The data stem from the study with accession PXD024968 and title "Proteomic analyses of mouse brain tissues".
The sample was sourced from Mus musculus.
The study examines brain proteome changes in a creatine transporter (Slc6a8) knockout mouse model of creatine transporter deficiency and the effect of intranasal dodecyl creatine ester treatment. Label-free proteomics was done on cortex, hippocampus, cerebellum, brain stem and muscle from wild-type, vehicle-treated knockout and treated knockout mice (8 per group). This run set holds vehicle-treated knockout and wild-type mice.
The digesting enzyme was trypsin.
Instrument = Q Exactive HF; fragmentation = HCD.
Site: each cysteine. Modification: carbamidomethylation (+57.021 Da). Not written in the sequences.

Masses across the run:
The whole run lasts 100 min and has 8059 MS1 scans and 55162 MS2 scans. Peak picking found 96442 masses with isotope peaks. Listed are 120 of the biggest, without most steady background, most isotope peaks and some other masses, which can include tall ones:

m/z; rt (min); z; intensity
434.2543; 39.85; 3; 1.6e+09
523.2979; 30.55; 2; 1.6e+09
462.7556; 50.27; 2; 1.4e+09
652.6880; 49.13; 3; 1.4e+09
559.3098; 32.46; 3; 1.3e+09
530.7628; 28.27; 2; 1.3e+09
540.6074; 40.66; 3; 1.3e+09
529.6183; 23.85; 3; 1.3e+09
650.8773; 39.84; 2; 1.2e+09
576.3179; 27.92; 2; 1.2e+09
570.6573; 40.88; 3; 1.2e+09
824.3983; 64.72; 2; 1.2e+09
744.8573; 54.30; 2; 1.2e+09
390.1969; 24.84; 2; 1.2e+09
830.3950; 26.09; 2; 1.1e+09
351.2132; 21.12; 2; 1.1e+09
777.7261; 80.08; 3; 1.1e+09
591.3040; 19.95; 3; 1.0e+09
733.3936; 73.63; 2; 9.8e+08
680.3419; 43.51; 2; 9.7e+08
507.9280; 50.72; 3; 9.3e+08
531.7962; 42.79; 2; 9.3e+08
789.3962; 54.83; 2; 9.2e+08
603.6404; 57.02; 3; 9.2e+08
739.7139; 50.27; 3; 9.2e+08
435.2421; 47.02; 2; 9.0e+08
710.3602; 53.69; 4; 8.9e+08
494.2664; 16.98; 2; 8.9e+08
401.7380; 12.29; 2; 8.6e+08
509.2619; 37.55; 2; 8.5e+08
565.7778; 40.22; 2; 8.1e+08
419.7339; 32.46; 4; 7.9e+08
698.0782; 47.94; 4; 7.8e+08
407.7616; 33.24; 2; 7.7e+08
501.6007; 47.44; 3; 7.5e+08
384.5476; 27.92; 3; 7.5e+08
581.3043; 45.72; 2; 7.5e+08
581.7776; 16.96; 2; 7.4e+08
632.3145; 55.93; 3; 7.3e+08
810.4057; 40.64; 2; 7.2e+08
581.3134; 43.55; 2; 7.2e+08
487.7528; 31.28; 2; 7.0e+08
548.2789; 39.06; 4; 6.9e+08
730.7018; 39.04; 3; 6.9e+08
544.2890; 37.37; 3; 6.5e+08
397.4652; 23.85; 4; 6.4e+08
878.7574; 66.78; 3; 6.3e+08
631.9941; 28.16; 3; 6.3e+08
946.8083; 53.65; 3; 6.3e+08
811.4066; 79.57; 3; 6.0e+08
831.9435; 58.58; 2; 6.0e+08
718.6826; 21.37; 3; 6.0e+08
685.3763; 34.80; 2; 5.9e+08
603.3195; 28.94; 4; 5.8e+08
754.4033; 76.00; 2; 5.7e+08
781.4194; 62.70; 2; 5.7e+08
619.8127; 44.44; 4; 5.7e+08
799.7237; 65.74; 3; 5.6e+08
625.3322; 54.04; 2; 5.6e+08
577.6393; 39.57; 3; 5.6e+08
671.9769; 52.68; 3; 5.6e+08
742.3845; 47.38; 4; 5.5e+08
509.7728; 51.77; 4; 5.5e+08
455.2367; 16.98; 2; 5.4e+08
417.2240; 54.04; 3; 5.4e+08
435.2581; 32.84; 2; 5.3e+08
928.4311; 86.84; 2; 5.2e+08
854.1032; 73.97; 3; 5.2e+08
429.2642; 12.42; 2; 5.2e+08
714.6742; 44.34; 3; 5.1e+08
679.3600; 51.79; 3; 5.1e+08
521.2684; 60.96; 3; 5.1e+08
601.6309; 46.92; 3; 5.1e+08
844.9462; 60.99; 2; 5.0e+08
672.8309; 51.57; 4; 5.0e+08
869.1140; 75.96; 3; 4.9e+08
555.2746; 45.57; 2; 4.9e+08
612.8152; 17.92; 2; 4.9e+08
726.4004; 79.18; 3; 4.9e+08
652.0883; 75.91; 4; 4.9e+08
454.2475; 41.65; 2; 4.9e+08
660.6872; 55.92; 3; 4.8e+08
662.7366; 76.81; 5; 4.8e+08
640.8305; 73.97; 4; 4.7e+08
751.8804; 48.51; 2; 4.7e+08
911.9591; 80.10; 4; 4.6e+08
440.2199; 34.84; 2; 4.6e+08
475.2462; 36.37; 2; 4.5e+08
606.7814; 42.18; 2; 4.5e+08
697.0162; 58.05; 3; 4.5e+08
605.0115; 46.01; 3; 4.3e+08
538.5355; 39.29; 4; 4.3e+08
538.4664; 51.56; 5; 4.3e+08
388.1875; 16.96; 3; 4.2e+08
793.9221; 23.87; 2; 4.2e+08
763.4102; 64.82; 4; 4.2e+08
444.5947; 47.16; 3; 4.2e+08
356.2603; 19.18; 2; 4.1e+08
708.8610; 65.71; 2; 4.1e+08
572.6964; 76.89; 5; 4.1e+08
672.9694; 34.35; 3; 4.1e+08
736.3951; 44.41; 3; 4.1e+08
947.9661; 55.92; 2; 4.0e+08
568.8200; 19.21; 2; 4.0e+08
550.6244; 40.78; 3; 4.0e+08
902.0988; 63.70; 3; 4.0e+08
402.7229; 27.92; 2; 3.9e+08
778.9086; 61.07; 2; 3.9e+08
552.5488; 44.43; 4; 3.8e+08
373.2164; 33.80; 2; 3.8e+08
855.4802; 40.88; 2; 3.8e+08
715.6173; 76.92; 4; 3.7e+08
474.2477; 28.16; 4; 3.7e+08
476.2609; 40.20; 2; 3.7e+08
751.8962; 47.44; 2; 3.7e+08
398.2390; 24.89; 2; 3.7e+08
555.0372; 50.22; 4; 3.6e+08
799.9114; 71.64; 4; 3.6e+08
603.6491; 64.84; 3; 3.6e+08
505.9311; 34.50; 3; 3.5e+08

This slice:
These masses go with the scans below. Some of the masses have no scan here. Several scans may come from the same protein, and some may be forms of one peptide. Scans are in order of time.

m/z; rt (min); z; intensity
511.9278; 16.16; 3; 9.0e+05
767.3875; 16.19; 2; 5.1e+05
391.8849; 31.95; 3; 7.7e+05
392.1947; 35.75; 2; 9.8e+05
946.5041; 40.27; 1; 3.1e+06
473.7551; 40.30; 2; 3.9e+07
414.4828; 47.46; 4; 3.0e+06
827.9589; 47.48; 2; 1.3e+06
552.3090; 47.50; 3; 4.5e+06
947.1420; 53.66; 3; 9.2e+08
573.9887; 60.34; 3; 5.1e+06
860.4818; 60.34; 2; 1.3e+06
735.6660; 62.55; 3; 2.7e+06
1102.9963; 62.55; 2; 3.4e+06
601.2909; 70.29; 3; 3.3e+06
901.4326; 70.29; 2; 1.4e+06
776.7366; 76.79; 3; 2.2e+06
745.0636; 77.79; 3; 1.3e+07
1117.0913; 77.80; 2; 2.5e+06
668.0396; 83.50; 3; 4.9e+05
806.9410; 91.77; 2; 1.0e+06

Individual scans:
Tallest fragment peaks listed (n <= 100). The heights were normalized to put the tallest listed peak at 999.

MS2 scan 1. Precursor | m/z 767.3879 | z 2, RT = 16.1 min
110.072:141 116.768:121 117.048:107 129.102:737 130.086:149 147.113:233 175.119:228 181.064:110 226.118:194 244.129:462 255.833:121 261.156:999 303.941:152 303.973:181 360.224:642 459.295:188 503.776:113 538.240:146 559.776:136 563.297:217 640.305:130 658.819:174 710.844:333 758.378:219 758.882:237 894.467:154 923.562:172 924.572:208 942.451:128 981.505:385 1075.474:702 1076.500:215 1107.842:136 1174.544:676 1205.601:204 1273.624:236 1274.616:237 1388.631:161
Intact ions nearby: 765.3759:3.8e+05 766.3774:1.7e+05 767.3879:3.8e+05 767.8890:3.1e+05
Best candidate: LSQSHSNTGYVVNK [high, 99%]
Fragment assignments:
y1	147.113
y2	261.156
y3	360.224
y4	459.295
y8	894.467
y9	981.505
y10++	559.776
y11	1205.601
y13++	710.844
b6	640.305
b10	1075.474
b10++	538.240
b11	1174.544
b12	1273.624
y1-H2O	129.102
y1-NH3	130.086
y2-NH3	244.129
y12-NH3++	658.819
precursor-H2O++	758.378
precursor-NH3++	758.882
immonium H	110.072

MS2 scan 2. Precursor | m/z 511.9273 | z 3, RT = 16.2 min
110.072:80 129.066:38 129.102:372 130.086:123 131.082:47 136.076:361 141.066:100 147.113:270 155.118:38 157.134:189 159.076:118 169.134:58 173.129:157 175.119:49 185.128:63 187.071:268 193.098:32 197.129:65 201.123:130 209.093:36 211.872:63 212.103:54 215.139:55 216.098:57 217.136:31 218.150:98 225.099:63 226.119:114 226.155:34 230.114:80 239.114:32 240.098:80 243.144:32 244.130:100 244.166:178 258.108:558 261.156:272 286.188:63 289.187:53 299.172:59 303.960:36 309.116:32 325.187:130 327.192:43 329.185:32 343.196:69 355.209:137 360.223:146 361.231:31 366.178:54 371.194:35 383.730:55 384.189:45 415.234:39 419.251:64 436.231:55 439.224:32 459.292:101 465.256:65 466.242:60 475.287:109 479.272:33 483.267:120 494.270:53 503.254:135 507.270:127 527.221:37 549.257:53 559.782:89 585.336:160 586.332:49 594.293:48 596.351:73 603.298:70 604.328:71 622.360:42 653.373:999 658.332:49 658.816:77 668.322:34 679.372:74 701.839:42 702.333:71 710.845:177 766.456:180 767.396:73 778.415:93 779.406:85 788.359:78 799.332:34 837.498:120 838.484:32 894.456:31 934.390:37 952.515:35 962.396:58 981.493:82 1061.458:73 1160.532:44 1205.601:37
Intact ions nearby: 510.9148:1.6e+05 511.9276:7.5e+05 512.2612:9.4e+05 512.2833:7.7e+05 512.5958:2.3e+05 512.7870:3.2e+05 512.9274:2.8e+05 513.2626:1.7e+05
Same neutral mass as scan 1, at another charge and at about the same time. Shared peaks include scan 1's y1, y2, y3, y4, y9, y10++, y11 and y13++.
Best candidate: LSQSHSNTGYVVNK [high, 99%]
Fragment assignments:
y1	147.113
y2	261.156
y2++	131.082
y3	360.223
y4	459.292
y5	622.360
y6	679.372
y9	981.493
y10++	559.782
y11	1205.601
y11++	603.298
y13++	710.845
b2	201.123
b3	329.185
y1-H2O	129.102
y1-NH3	130.086
y2-H2O	243.144
y2-NH3	244.130
y3-NH3	343.196
y8-NH3++	439.224
y11-H2O++	594.293
y12-H2O++	658.332
y12-NH3++	658.816
y13-H2O++	701.839
y13-NH3++	702.333
a2	173.129
immonium H	110.072
immonium Y	136.076
Another precursor seems to contribute: ADAIGIQHAK [z=2] - b2 187.071, y2 218.150, b3 258.108, y3 355.209, b4 371.194, y4 483.267, y5 596.351, y6 653.373, y7 766.456, y8 837.498, y9 952.515

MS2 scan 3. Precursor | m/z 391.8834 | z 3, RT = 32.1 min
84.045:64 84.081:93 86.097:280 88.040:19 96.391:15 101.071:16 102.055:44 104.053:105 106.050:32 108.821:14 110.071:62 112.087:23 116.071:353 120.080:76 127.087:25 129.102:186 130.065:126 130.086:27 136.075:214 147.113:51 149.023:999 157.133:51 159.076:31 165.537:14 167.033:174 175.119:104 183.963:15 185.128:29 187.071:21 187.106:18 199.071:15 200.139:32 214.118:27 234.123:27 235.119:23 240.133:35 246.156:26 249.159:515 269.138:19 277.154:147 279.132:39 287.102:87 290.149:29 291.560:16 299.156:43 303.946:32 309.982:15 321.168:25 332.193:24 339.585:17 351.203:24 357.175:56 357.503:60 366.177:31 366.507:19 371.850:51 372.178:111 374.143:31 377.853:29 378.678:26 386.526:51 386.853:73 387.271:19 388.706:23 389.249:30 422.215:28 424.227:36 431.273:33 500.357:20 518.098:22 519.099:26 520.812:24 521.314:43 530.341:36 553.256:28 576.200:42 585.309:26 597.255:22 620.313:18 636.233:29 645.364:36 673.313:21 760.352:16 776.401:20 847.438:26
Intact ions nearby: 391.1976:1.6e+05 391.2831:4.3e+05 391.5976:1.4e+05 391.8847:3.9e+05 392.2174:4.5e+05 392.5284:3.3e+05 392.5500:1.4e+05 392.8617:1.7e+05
Best candidate: VNLAMDVGKAR [fairly high, 90%]
Fragment assignments:
y1	175.119
y2	246.156
y4	431.273
y5	530.341
y6	645.364
y7	776.401
y7++	388.706
y8	847.438
y8++	424.227
b2	214.118
immonium K-NH3	84.081
immonium L/I	86.097
immonium D	88.040
immonium M	104.053
immonium R-NH3	112.087

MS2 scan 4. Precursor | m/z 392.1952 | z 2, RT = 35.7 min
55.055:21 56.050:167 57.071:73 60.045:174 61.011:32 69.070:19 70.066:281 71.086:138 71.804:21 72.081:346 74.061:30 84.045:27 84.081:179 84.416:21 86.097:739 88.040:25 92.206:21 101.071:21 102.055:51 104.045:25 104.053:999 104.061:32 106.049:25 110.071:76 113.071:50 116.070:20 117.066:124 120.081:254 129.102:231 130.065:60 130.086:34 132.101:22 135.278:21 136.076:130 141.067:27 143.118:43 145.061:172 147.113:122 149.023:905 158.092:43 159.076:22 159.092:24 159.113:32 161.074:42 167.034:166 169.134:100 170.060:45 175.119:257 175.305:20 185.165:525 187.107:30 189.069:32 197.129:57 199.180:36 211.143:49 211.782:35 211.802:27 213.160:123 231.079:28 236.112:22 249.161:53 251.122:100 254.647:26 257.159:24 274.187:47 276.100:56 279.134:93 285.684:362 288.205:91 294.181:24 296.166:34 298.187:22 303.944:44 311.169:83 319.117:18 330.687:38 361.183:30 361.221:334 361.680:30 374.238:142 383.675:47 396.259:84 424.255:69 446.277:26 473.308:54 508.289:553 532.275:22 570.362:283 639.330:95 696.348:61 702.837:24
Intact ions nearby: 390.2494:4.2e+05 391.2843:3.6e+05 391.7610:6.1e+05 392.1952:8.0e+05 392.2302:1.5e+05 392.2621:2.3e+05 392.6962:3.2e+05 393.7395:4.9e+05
Best candidate: SGMFSVR [high, 99%]
Fragment assignments:
y1	175.119
y2	274.187
y3	361.221
y4	508.289
y4++	254.647
y5	639.330
y6	696.348
b2	145.061
b3	276.100
y1-NH3	158.092
y2-NH3	257.159
a1	60.045
a2	117.066
precursor-NH3++	383.675
immonium V	72.081
immonium M	104.053
immonium F	120.081

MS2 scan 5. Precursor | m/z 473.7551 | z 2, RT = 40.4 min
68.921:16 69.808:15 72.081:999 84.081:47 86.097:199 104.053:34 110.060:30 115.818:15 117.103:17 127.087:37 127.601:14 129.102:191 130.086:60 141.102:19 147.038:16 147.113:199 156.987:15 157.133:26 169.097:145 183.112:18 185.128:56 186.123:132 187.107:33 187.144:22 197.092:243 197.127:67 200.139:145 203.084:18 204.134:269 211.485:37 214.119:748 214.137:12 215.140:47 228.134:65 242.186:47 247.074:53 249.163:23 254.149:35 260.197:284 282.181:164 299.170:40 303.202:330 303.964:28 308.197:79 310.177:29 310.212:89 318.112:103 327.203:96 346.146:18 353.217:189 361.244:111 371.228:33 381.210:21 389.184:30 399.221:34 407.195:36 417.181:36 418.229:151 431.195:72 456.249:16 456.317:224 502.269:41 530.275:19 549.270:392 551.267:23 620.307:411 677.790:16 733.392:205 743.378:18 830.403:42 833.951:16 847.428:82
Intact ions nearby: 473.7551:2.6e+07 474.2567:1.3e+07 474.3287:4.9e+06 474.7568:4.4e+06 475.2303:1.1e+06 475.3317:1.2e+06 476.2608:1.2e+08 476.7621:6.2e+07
Compared with scan 3, this peptide measures about 227.13 Da lighter. The peaks in common include scan 3's b2. Shifted by that mass: that scan's y4 to 204.134 (y2 here), y5 to 303.202 (y3 here), y6 to 418.229 (y4 here), y7 to 549.270 (y5 here), y8 to 620.307 (y6 here).
Best candidate: VNLAMDVGK [high, 99%]
Fragment assignments:
y1	147.113
y2	204.134
y3	303.202
y4	418.229
y5	549.270
y6	620.307
y7	733.392
y8	847.428
b2	214.119
b3	327.203
b7	743.378
y1-H2O	129.102
y1-NH3	130.086
y2-NH3	187.107
y8-NH3	830.403
b2-NH3	197.092
b3-NH3	310.177
b4-NH3	381.210
a2	186.123
internal-LA-CO	157.133
internal-LA	185.128
internal-NL-CO	200.139
internal-AM	203.084
internal-NL	228.134
internal-MD	247.074
internal-NLA	299.170
internal-AMD	318.112
internal-MDV	346.146
internal-AMDV	417.181
internal-LAMD	431.195
immonium V	72.081
immonium K-NH3	84.081
immonium L/I	86.097
immonium M	104.053

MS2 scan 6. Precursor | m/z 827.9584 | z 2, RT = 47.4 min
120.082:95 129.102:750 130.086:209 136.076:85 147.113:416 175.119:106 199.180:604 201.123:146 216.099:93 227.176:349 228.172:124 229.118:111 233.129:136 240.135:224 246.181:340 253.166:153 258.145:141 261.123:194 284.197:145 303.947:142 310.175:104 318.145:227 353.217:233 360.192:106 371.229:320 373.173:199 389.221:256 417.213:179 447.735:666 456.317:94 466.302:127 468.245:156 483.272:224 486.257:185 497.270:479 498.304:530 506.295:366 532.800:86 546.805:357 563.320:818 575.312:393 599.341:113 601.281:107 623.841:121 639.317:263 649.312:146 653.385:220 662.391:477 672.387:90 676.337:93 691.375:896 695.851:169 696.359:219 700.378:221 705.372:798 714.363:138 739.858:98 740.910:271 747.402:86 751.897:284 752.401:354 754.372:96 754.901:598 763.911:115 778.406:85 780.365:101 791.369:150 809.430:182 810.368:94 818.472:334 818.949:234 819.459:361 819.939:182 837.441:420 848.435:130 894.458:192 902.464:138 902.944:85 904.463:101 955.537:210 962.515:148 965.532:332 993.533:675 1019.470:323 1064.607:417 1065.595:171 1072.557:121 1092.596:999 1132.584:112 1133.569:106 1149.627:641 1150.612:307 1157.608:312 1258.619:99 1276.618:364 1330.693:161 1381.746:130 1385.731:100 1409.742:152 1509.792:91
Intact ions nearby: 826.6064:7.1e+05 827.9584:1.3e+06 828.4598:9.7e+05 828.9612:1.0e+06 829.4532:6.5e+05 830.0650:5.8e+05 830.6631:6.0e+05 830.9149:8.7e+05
Best candidate: IRIDAMHGVVGPYVK [high, 99%]
Fragment assignments:
y1	147.113
y2	246.181
y4	506.295
y5	563.320
y6	662.391
y8	818.472
y9	955.537
y11	1157.608
y13	1385.731
b4	498.304
b6	700.378
b7	837.441
b8	894.458
b8++	447.735
b9	993.533
b9++	497.270
b10	1092.596
b10++	546.805
b11	1149.627
b11++	575.312
b12++	623.841
b13	1409.742
b13++	705.372
b14++	754.901
y1-H2O	129.102
y1-NH3	130.086
y2-H2O	228.172
b2-NH3	253.166
b11-NH3	1132.584
b13-H2O++	696.359
a6	672.387
a9	965.532
a10	1064.607
a13	1381.746
precursor-H2O++	818.949
precursor-NH3++	819.459
internal-ID-CO	201.123
internal-ID	229.118
internal-PY-CO	233.129
internal-PY	261.123
internal-GPY	318.145
internal-VVGP	353.217
internal-PYV	360.192
internal-VGPY	417.213
immonium Y	136.076

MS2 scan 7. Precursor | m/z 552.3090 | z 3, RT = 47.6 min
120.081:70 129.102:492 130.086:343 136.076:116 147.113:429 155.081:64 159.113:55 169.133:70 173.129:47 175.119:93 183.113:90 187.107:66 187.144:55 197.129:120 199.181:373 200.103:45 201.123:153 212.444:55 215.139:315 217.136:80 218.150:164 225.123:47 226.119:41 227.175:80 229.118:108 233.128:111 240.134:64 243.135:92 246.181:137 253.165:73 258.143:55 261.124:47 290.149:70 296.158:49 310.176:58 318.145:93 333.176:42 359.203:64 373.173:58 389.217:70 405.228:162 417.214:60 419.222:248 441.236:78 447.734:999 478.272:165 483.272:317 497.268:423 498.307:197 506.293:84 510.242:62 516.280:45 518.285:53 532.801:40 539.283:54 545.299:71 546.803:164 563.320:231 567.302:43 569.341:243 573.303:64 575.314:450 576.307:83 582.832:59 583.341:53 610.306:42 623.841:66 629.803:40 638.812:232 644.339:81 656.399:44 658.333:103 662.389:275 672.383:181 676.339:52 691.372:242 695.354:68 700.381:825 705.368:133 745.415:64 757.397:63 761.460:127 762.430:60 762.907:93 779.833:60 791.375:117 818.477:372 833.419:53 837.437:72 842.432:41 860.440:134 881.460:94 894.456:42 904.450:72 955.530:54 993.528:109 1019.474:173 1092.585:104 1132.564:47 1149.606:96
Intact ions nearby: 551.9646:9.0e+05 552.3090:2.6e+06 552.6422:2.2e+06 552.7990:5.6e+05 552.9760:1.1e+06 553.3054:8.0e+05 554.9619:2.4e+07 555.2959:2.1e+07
The same neutral mass as scan 6, in a different charge state and at about the same time. Recurring here: that scan's b13++, y1, y2, y4, y5, y6, y8 and y9.
Best candidate: IRIDAMHGVVGPYVK [high, 99%]
Fragment assignments:
y1	147.113
y2	246.181
y4	506.293
y5	563.320
y6	662.389
y7	761.460
y8	818.477
y9	955.530
y9++	478.272
b4	498.307
b5	569.341
b6	700.381
b7	837.437
b7++	419.222
b8	894.456
b8++	447.734
b9	993.528
b9++	497.268
b10	1092.585
b10++	546.803
b11	1149.606
b11++	575.314
b12++	623.841
b13++	705.368
y1-H2O	129.102
y1-NH3	130.086
y14-NH3++	762.907
b2-NH3	253.165
a6	672.383
internal-GP	155.081
internal-ID-CO	201.123
internal-ID	229.118
internal-PY-CO	233.128
internal-PY	261.124
internal-GPY	318.145
internal-VGPY	417.214
immonium Y	136.076

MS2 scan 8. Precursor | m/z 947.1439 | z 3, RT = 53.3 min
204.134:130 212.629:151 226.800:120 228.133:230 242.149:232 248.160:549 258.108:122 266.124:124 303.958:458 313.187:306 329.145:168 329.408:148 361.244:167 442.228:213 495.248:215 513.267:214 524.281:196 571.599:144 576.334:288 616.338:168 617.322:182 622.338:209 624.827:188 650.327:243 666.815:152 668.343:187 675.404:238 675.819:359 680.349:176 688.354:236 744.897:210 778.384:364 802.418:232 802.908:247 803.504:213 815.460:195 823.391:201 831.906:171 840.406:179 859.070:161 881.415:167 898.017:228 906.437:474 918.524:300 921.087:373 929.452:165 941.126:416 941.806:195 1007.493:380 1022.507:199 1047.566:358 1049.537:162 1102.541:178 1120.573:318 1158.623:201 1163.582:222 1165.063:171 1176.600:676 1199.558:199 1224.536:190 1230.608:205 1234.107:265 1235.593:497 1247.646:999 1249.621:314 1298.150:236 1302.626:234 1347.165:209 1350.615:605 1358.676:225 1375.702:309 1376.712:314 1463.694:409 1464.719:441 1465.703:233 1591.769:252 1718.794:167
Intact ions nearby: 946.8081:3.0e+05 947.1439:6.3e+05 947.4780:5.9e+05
Best candidate: no confident match
Some peaks fit a peptide that may have been co-isolated: ALQEAHQQTLDDLQAEEDKVNTLTK [z=3] - y2 248.160, b3 313.187, y3 361.244, b4 442.228, b5 513.267, y5 576.334, b6 650.327, y6 675.404, b7 778.384, b8 906.437, y8 918.524, b9 1007.493, y9 1047.566, b10 1120.573, y11 1247.646, y12 1375.702, b14 1591.769

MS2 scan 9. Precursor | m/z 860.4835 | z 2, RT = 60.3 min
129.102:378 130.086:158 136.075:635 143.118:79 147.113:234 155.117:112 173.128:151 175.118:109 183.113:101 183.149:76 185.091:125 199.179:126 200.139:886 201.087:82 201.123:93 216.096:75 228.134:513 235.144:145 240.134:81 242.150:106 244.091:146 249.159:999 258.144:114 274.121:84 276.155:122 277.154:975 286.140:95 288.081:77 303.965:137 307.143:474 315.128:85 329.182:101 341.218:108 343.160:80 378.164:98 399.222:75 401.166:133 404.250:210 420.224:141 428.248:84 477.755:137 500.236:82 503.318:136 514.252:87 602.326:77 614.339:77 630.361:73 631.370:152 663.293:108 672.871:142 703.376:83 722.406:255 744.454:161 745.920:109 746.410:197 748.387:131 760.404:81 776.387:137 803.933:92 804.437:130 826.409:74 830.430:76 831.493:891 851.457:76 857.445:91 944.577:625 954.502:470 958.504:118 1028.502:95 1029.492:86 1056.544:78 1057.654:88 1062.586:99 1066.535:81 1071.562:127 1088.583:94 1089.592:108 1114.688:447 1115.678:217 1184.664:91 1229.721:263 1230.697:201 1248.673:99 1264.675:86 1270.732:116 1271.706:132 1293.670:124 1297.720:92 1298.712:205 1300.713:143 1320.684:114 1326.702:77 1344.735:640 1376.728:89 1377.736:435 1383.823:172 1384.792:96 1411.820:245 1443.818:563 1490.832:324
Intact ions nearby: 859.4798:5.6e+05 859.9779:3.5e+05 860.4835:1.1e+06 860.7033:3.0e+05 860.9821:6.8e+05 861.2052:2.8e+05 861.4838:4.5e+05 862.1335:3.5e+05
Best candidate: IYVDDGLISLQVKEK [high, 99%]
Fragment assignments:
y1	147.113
y2	276.155
y3	404.250
y4	503.318
y5	631.370
y6	744.454
y7	831.493
y8	944.577
y9	1057.654
y10	1114.688
y11	1229.721
y12	1344.735
y12++	672.871
y13	1443.818
y13++	722.406
y14++	803.933
b2	277.154
b6	663.293
b7	776.387
b10	1089.592
y1-H2O	129.102
y1-NH3	130.086
y2-H2O	258.144
y5-NH3	614.339
y12-H2O	1326.702
b9-H2O	958.504
b10-H2O	1071.562
b12-H2O	1298.712
a2	249.159
a7	748.387
internal-IS-CO	173.128
internal-IS-H2O	183.113
internal-IS	201.123
internal-LQ	242.150
internal-DGL	286.140
internal-DDG	288.081
internal-SLQ	329.182
internal-YVD	378.164
internal-DGLI	399.222
internal-DDGL	401.166
internal-SLQV	428.248
immonium Y	136.075
y14++ M+1	804.437
Another precursor seems to contribute: NILGGTVFREPIICK [z=2] - b2 228.134, y2 307.143, b3 341.218, y3 420.224, y5 630.361, b12 1297.720, y12 1376.728

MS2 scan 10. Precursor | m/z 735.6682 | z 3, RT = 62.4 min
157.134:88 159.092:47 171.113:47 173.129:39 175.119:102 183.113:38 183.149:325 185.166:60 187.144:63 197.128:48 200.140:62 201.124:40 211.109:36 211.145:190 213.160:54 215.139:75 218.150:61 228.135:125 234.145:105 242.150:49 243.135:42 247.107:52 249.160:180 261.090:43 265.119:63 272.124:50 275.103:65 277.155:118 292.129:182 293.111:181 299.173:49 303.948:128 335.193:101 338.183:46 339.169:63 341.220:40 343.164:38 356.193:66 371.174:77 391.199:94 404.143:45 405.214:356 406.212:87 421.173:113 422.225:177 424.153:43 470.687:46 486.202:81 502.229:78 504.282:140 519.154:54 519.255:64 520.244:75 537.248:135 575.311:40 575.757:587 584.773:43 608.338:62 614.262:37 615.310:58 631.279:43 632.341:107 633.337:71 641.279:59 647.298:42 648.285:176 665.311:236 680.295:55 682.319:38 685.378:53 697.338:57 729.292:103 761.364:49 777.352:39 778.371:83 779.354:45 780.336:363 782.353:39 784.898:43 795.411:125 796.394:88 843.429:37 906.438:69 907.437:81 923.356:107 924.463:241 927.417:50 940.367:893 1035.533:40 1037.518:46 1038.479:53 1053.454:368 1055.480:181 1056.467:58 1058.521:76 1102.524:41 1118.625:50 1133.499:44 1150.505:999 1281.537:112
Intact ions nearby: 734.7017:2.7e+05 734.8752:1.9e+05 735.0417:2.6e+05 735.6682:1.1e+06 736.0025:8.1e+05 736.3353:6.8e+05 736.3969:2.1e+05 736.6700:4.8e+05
Best candidate: LYQVQYEMPLCDQDSTSK [high, 99%]
Fragment assignments:
y2	234.145
y3	335.193
y4	422.225
y5	537.248
y6	665.311
y7	780.336
y8	940.367
y8++	470.687
y9	1053.454
y10	1150.505
y10++	575.757
y11	1281.537
y11++	641.279
b2	277.155
b3	405.214
b4	504.282
b5	632.341
b6	795.411
b8	1055.480
y6-H2O	647.298
y6-NH3	648.285
b5-NH3	615.310
b6-NH3	778.371
b7-H2O	906.438
a2	249.160
internal-PL-CO	183.149
internal-QV-CO	200.140
internal-PL	211.145
internal-QV	228.135
internal-EM	261.090
internal-YE-CO	265.119
internal-YE-H2O	275.103
internal-YQ	292.129
internal-YE	293.111
internal-QVQ	356.193
internal-PLC	371.174
internal-YQV	391.199
internal-QYE	421.173
internal-YEM	424.153
internal-PLCD	486.202
internal-CDQD	519.154
internal-YQVQ	519.255
internal-VQYE	520.244
internal-PLCDQ	614.262
internal-PLCDQD	729.292

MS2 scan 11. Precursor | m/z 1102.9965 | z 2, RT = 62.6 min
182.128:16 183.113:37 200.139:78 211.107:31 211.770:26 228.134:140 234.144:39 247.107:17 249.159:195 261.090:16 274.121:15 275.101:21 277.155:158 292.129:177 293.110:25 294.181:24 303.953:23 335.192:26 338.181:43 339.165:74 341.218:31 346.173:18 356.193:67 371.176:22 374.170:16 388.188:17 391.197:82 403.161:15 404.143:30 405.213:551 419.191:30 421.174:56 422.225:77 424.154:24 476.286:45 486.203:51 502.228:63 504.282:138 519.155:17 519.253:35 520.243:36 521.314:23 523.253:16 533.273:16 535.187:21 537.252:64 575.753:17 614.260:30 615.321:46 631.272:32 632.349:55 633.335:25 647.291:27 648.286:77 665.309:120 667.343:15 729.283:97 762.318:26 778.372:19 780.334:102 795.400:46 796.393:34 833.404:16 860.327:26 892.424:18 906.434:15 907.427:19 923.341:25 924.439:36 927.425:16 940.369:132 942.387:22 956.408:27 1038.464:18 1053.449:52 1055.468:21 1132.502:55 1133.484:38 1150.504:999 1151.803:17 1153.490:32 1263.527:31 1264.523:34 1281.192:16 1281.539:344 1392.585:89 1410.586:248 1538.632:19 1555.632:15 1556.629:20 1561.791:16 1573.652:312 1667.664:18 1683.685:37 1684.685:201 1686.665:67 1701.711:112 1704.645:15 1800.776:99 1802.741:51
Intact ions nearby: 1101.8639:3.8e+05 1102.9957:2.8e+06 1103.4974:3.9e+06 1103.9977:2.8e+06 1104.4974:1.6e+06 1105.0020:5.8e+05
The same neutral mass as scan 10, at another charge and at about the same time. Recurring here: that scan's y5, y6, y7, y8, y9, y10, y10++ and y11.
Best candidate: LYQVQYEMPLCDQDSTSK [high, 99%]
Fragment assignments:
y2	234.144
y3	335.192
y4	422.225
y5	537.252
y6	665.309
y7	780.334
y8	940.369
y9	1053.449
y10	1150.504
y10++	575.753
y11	1281.539
y12	1410.586
y13	1573.652
y14	1701.711
y15	1800.776
b2	277.155
b3	405.213
b4	504.282
b6	795.400
b7	924.439
y6-H2O	647.291
y6-NH3	648.286
y7-H2O	762.318
y8-NH3	923.341
y10-H2O	1132.502
y10-NH3	1133.484
y11-H2O	1263.527
y11-NH3	1264.523
y12-H2O	1392.585
y13-H2O	1555.632
y13-NH3	1556.629
y14-H2O	1683.685
y14-NH3	1684.685
y16-NH3++	956.408
b3-NH3	388.188
b5-NH3	615.321
b6-NH3	778.372
b7-H2O	906.434
b7-NH3	907.427
b8-NH3	1038.464
a2	249.159
a4	476.286
internal-QV-CO	200.139
internal-QV	228.134
internal-EM	261.090
internal-LC	274.121
internal-YE-H2O	275.101
internal-YQ	292.129
internal-YE	293.110
internal-QVQ	356.193
internal-PLC	371.176
internal-YQV	391.197
internal-QYE-H2O	403.161
internal-QYE	421.174
internal-YEM	424.154
internal-PLCD	486.203
internal-YQVQ	519.253
internal-VQYE	520.243
internal-PLCDQ	614.260
internal-PLCDQD	729.283

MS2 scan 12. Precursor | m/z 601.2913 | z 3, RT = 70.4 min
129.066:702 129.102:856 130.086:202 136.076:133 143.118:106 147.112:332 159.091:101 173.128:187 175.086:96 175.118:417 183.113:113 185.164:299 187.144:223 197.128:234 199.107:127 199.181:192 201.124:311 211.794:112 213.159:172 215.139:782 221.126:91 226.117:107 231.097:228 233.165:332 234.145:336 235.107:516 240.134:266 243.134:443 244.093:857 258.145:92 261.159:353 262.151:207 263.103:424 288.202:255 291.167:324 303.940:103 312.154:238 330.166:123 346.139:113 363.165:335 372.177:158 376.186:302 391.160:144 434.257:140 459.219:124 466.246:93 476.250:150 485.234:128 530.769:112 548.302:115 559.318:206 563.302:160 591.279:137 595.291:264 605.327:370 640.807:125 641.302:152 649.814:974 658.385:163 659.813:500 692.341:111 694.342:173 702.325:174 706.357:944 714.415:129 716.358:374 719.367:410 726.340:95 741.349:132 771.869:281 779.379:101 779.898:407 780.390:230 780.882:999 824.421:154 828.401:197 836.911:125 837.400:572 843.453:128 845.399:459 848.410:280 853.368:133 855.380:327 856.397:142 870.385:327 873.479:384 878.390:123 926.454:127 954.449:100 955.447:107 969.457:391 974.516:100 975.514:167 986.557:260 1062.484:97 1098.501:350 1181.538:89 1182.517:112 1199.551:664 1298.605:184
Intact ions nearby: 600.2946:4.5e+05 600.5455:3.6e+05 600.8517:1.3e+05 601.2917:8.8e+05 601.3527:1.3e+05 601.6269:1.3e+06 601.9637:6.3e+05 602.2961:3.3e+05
Best candidate: GADFLVTEVENGGSLGSK + a sodium ion in place of a proton (+21.982 Da) (site open) [fairly high, 90%]
Fragment assignments:
y1	147.112
y2	234.145
y3	291.167
y6	548.302
y7	605.327
y8	719.367
y9	870.385
y10	969.457
y10++	485.234
y11	1098.501
y12	1199.551
y13	1298.605
y13++	649.814
y14++	706.357
y15++	779.898
y16++	837.400
b2	129.066
b3	244.093
b4	391.160
y1-H2O	129.102
y1-NH3	130.086
y9-NH3	853.368
y12-H2O	1181.538
y12-NH3	1182.517
y12-H2O++	591.279
y13-H2O++	640.807
y13-NH3++	641.302
y16-H2O++	828.401
a4	363.165
precursor-H2O+++	595.291
internal-GSL-H2O	240.134
internal-GSL	258.145
internal-VTE-H2O	312.154
internal-VTE	330.166
internal-DFL	376.186

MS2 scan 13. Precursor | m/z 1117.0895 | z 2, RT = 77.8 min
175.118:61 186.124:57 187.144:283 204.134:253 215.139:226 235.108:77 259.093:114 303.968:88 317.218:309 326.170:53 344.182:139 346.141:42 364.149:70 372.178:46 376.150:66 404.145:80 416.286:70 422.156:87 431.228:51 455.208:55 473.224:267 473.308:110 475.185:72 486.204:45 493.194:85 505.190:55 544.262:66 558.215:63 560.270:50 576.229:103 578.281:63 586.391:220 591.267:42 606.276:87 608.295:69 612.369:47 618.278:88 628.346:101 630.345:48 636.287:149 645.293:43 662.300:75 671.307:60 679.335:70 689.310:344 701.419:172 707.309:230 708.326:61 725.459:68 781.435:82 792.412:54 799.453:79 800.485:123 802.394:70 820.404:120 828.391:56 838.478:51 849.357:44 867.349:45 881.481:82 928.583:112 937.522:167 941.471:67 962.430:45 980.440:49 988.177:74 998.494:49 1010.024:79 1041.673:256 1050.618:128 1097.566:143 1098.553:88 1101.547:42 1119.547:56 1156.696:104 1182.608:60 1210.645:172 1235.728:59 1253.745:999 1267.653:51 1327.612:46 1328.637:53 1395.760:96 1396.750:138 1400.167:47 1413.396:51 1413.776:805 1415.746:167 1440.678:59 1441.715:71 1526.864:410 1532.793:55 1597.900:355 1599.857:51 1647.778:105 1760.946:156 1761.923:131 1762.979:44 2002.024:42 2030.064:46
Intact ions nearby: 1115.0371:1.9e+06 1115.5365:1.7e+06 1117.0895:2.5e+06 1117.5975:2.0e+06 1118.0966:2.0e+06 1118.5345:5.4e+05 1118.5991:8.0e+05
Best candidate: TIEEYAICPDLKVDLGVLGK [high, 99%]
Fragment assignments:
y2	204.134
y3	317.218
y4	416.286
y5	473.308
y6	586.391
y7	701.419
y8	800.485
y9	928.583
y10	1041.673
y11	1156.696
y12	1253.745
y13	1413.776
y14	1526.864
y15	1597.900
y15++	799.453
y16	1760.946
y18++	1010.024
b2	215.139
b3	344.182
b4	473.224
b5	636.287
b7	820.404
b8	980.440
b14	1647.778
b18	2030.064
y2-H2O	186.124
y12-H2O	1235.728
y13-H2O	1395.760
y13-NH3	1396.750
y18-NH3	2002.024
b3-H2O	326.170
b4-H2O	455.208
b5-H2O	618.278
b6-H2O	689.310
b7-H2O	802.394
b8-H2O	962.430
a2	187.144
a5	608.295
a7	792.412
internal-YA	235.108
internal-EE	259.093
internal-EYA-H2O	346.141
internal-EYA	364.149
internal-IEE	372.178
internal-EEY-H2O	404.145
internal-EEY	422.156
internal-ICPD	486.204
internal-EEYA	493.194

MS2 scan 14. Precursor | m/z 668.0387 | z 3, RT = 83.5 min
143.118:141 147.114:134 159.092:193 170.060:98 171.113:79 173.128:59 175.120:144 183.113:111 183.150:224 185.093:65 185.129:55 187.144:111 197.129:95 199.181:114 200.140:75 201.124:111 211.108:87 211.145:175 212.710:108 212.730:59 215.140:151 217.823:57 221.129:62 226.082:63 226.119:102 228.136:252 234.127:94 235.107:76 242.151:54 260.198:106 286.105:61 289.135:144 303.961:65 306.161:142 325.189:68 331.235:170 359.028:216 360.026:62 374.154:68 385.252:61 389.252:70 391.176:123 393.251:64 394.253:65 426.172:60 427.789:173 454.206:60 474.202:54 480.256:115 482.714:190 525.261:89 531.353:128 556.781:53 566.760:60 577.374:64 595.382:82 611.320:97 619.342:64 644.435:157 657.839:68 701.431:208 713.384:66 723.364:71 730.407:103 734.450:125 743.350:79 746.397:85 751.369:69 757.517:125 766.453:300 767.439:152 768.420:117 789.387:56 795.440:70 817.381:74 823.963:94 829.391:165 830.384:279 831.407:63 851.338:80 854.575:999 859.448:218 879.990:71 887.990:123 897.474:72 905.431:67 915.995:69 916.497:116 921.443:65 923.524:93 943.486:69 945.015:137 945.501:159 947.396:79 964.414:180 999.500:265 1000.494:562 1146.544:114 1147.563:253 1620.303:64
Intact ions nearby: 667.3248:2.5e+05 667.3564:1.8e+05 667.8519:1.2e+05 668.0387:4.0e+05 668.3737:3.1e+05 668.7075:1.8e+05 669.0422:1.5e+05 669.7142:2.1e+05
Best candidate: INQDPQVM[Oxidation]LAPLISIALK and a sodium ion in place of a proton (+21.982 Da), position not fixed by the fragments [fairly high, 90%]
Fragment assignments:
y1	147.114
y2	260.198
y3	331.235
y5	531.353
y6	644.435
y7	757.517
y8	854.575
y8++	427.789
y15++	823.963
y16++	887.990
y17++	945.015
b2	228.136
b7	817.381
b8	964.414
b2-NH3	211.108
b8-NH3	947.396
a2	200.140
a7	789.387
internal-PQV	325.189
internal-PLISIA	595.382

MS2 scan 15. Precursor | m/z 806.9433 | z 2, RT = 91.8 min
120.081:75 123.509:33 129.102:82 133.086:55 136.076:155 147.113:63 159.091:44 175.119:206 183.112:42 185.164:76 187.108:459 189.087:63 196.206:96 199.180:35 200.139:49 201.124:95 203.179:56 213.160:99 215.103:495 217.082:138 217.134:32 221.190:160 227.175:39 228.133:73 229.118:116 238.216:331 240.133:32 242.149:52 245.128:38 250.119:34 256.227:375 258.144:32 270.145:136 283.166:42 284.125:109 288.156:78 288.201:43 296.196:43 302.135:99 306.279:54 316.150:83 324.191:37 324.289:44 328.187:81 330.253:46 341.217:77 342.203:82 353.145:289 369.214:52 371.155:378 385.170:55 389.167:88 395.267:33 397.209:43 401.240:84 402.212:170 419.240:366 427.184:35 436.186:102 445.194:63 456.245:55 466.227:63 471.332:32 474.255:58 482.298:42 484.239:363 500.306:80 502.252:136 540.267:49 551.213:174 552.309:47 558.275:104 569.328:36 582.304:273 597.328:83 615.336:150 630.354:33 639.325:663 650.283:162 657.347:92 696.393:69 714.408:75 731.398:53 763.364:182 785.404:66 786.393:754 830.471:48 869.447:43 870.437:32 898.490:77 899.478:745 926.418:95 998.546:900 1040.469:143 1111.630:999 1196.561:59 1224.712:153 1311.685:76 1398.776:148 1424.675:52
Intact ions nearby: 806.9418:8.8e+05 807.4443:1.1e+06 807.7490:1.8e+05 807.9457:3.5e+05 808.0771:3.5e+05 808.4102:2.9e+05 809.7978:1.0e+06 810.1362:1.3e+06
Best candidate: DVSSIIVLFGYPFR [high, 99%]
Fragment assignments:
y1	175.119
y3	419.240
y4	582.304
y5	639.325
y6	786.393
y7	899.478
y8	998.546
y9	1111.630
y10	1224.712
y12	1398.776
b2	215.103
b3	302.135
b4	389.167
b5	502.252
b6	615.336
b7	714.408
y3-NH3	402.212
b3-H2O	284.125
b4-H2O	371.155
b5-H2O	484.239
b6-H2O	597.328
b7-H2O	696.393
a2	187.108
a5	474.255
internal-SI-H2O	183.112
internal-IV-CO	185.164
internal-II-CO	199.180
internal-SI	201.124
internal-IV	213.160
internal-PF-CO	217.134
internal-II	227.175
internal-PF	245.128
internal-SSI-H2O	270.145
internal-SSI	288.156
internal-SSII	401.240
immonium F	120.081
immonium Y	136.076
Another precursor seems to contribute: SEVELVQIVIDGVNYLVDCEK [z=3] - y1 147.113, b2 217.082, b3 316.150, y3 436.186, b4 445.194, y4 551.213, b5 558.275, y5 650.283, b6 657.347, y6 763.364, b7 785.404, b8 898.490, y8 1040.469, y10 1196.561, y12 1424.675

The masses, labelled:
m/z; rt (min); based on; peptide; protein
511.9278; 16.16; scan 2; LSQSHSNTGYVVNK; Cavin4
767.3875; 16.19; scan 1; LSQSHSNTGYVVNK; Cavin4
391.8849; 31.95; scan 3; VNLAMDVGKAR; Pkm
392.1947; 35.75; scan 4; SGMFSVR; Hacd1
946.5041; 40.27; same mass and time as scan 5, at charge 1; VNLAMDVGK; Pkm
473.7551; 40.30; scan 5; VNLAMDVGK; Pkm
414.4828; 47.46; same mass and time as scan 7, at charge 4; IRIDAMHGVVGPYVK; Pgm1
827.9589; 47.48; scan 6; IRIDAMHGVVGPYVK; Pgm1
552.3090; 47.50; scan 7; IRIDAMHGVVGPYVK; Pgm1
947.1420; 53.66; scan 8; no label; -
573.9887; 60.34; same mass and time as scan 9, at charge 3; IYVDDGLISLQVKEK; Pkm
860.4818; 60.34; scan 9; IYVDDGLISLQVKEK; Pkm
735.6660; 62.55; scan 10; LYQVQYEMPLCDQDSTSK; Sypl2
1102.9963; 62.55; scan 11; LYQVQYEMPLCDQDSTSK; Sypl2
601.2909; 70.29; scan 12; GADFLVTEVENGGSLGSK and a sodium ion in place of a proton (+21.982 Da), position not fixed by the fragments; Pkm
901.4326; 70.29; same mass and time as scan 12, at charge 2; GADFLVTEVENGGSLGSK and a sodium ion in place of a proton (+21.982 Da), position not fixed by the fragments; Pkm
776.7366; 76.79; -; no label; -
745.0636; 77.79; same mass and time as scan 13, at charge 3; TIEEYAICPDLKVDLGVLGK; Pgm1
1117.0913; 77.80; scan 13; TIEEYAICPDLKVDLGVLGK; Pgm1
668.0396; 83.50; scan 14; INQDPQVM[Oxidation]LAPLISIALK with a sodium ion in place of a proton (+21.982 Da); the site is not settled; Pgm1
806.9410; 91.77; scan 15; DVSSIIVLFGYPFR; Sypl2

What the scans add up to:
- Scans 3, 5, 9 and 12: 4 peptides of Pyruvate kinase PKM (Pkm, P52480). These scans cover residues 174-206 and 490-500 of its 531 residues.
- Scans 6, 7, 13 and 14: 3 peptides of Phosphoglucomutase-1 (Pgm1, Q9D0F9). These scans cover residues 153-172, 220-234 and 528-545 of its 562 residues.
- Scans 10, 11 and 15: 2 peptides of Synaptophysin-like protein 2 (Sypl2, O89104). These scans cover residues 72-103 of its 264 residues.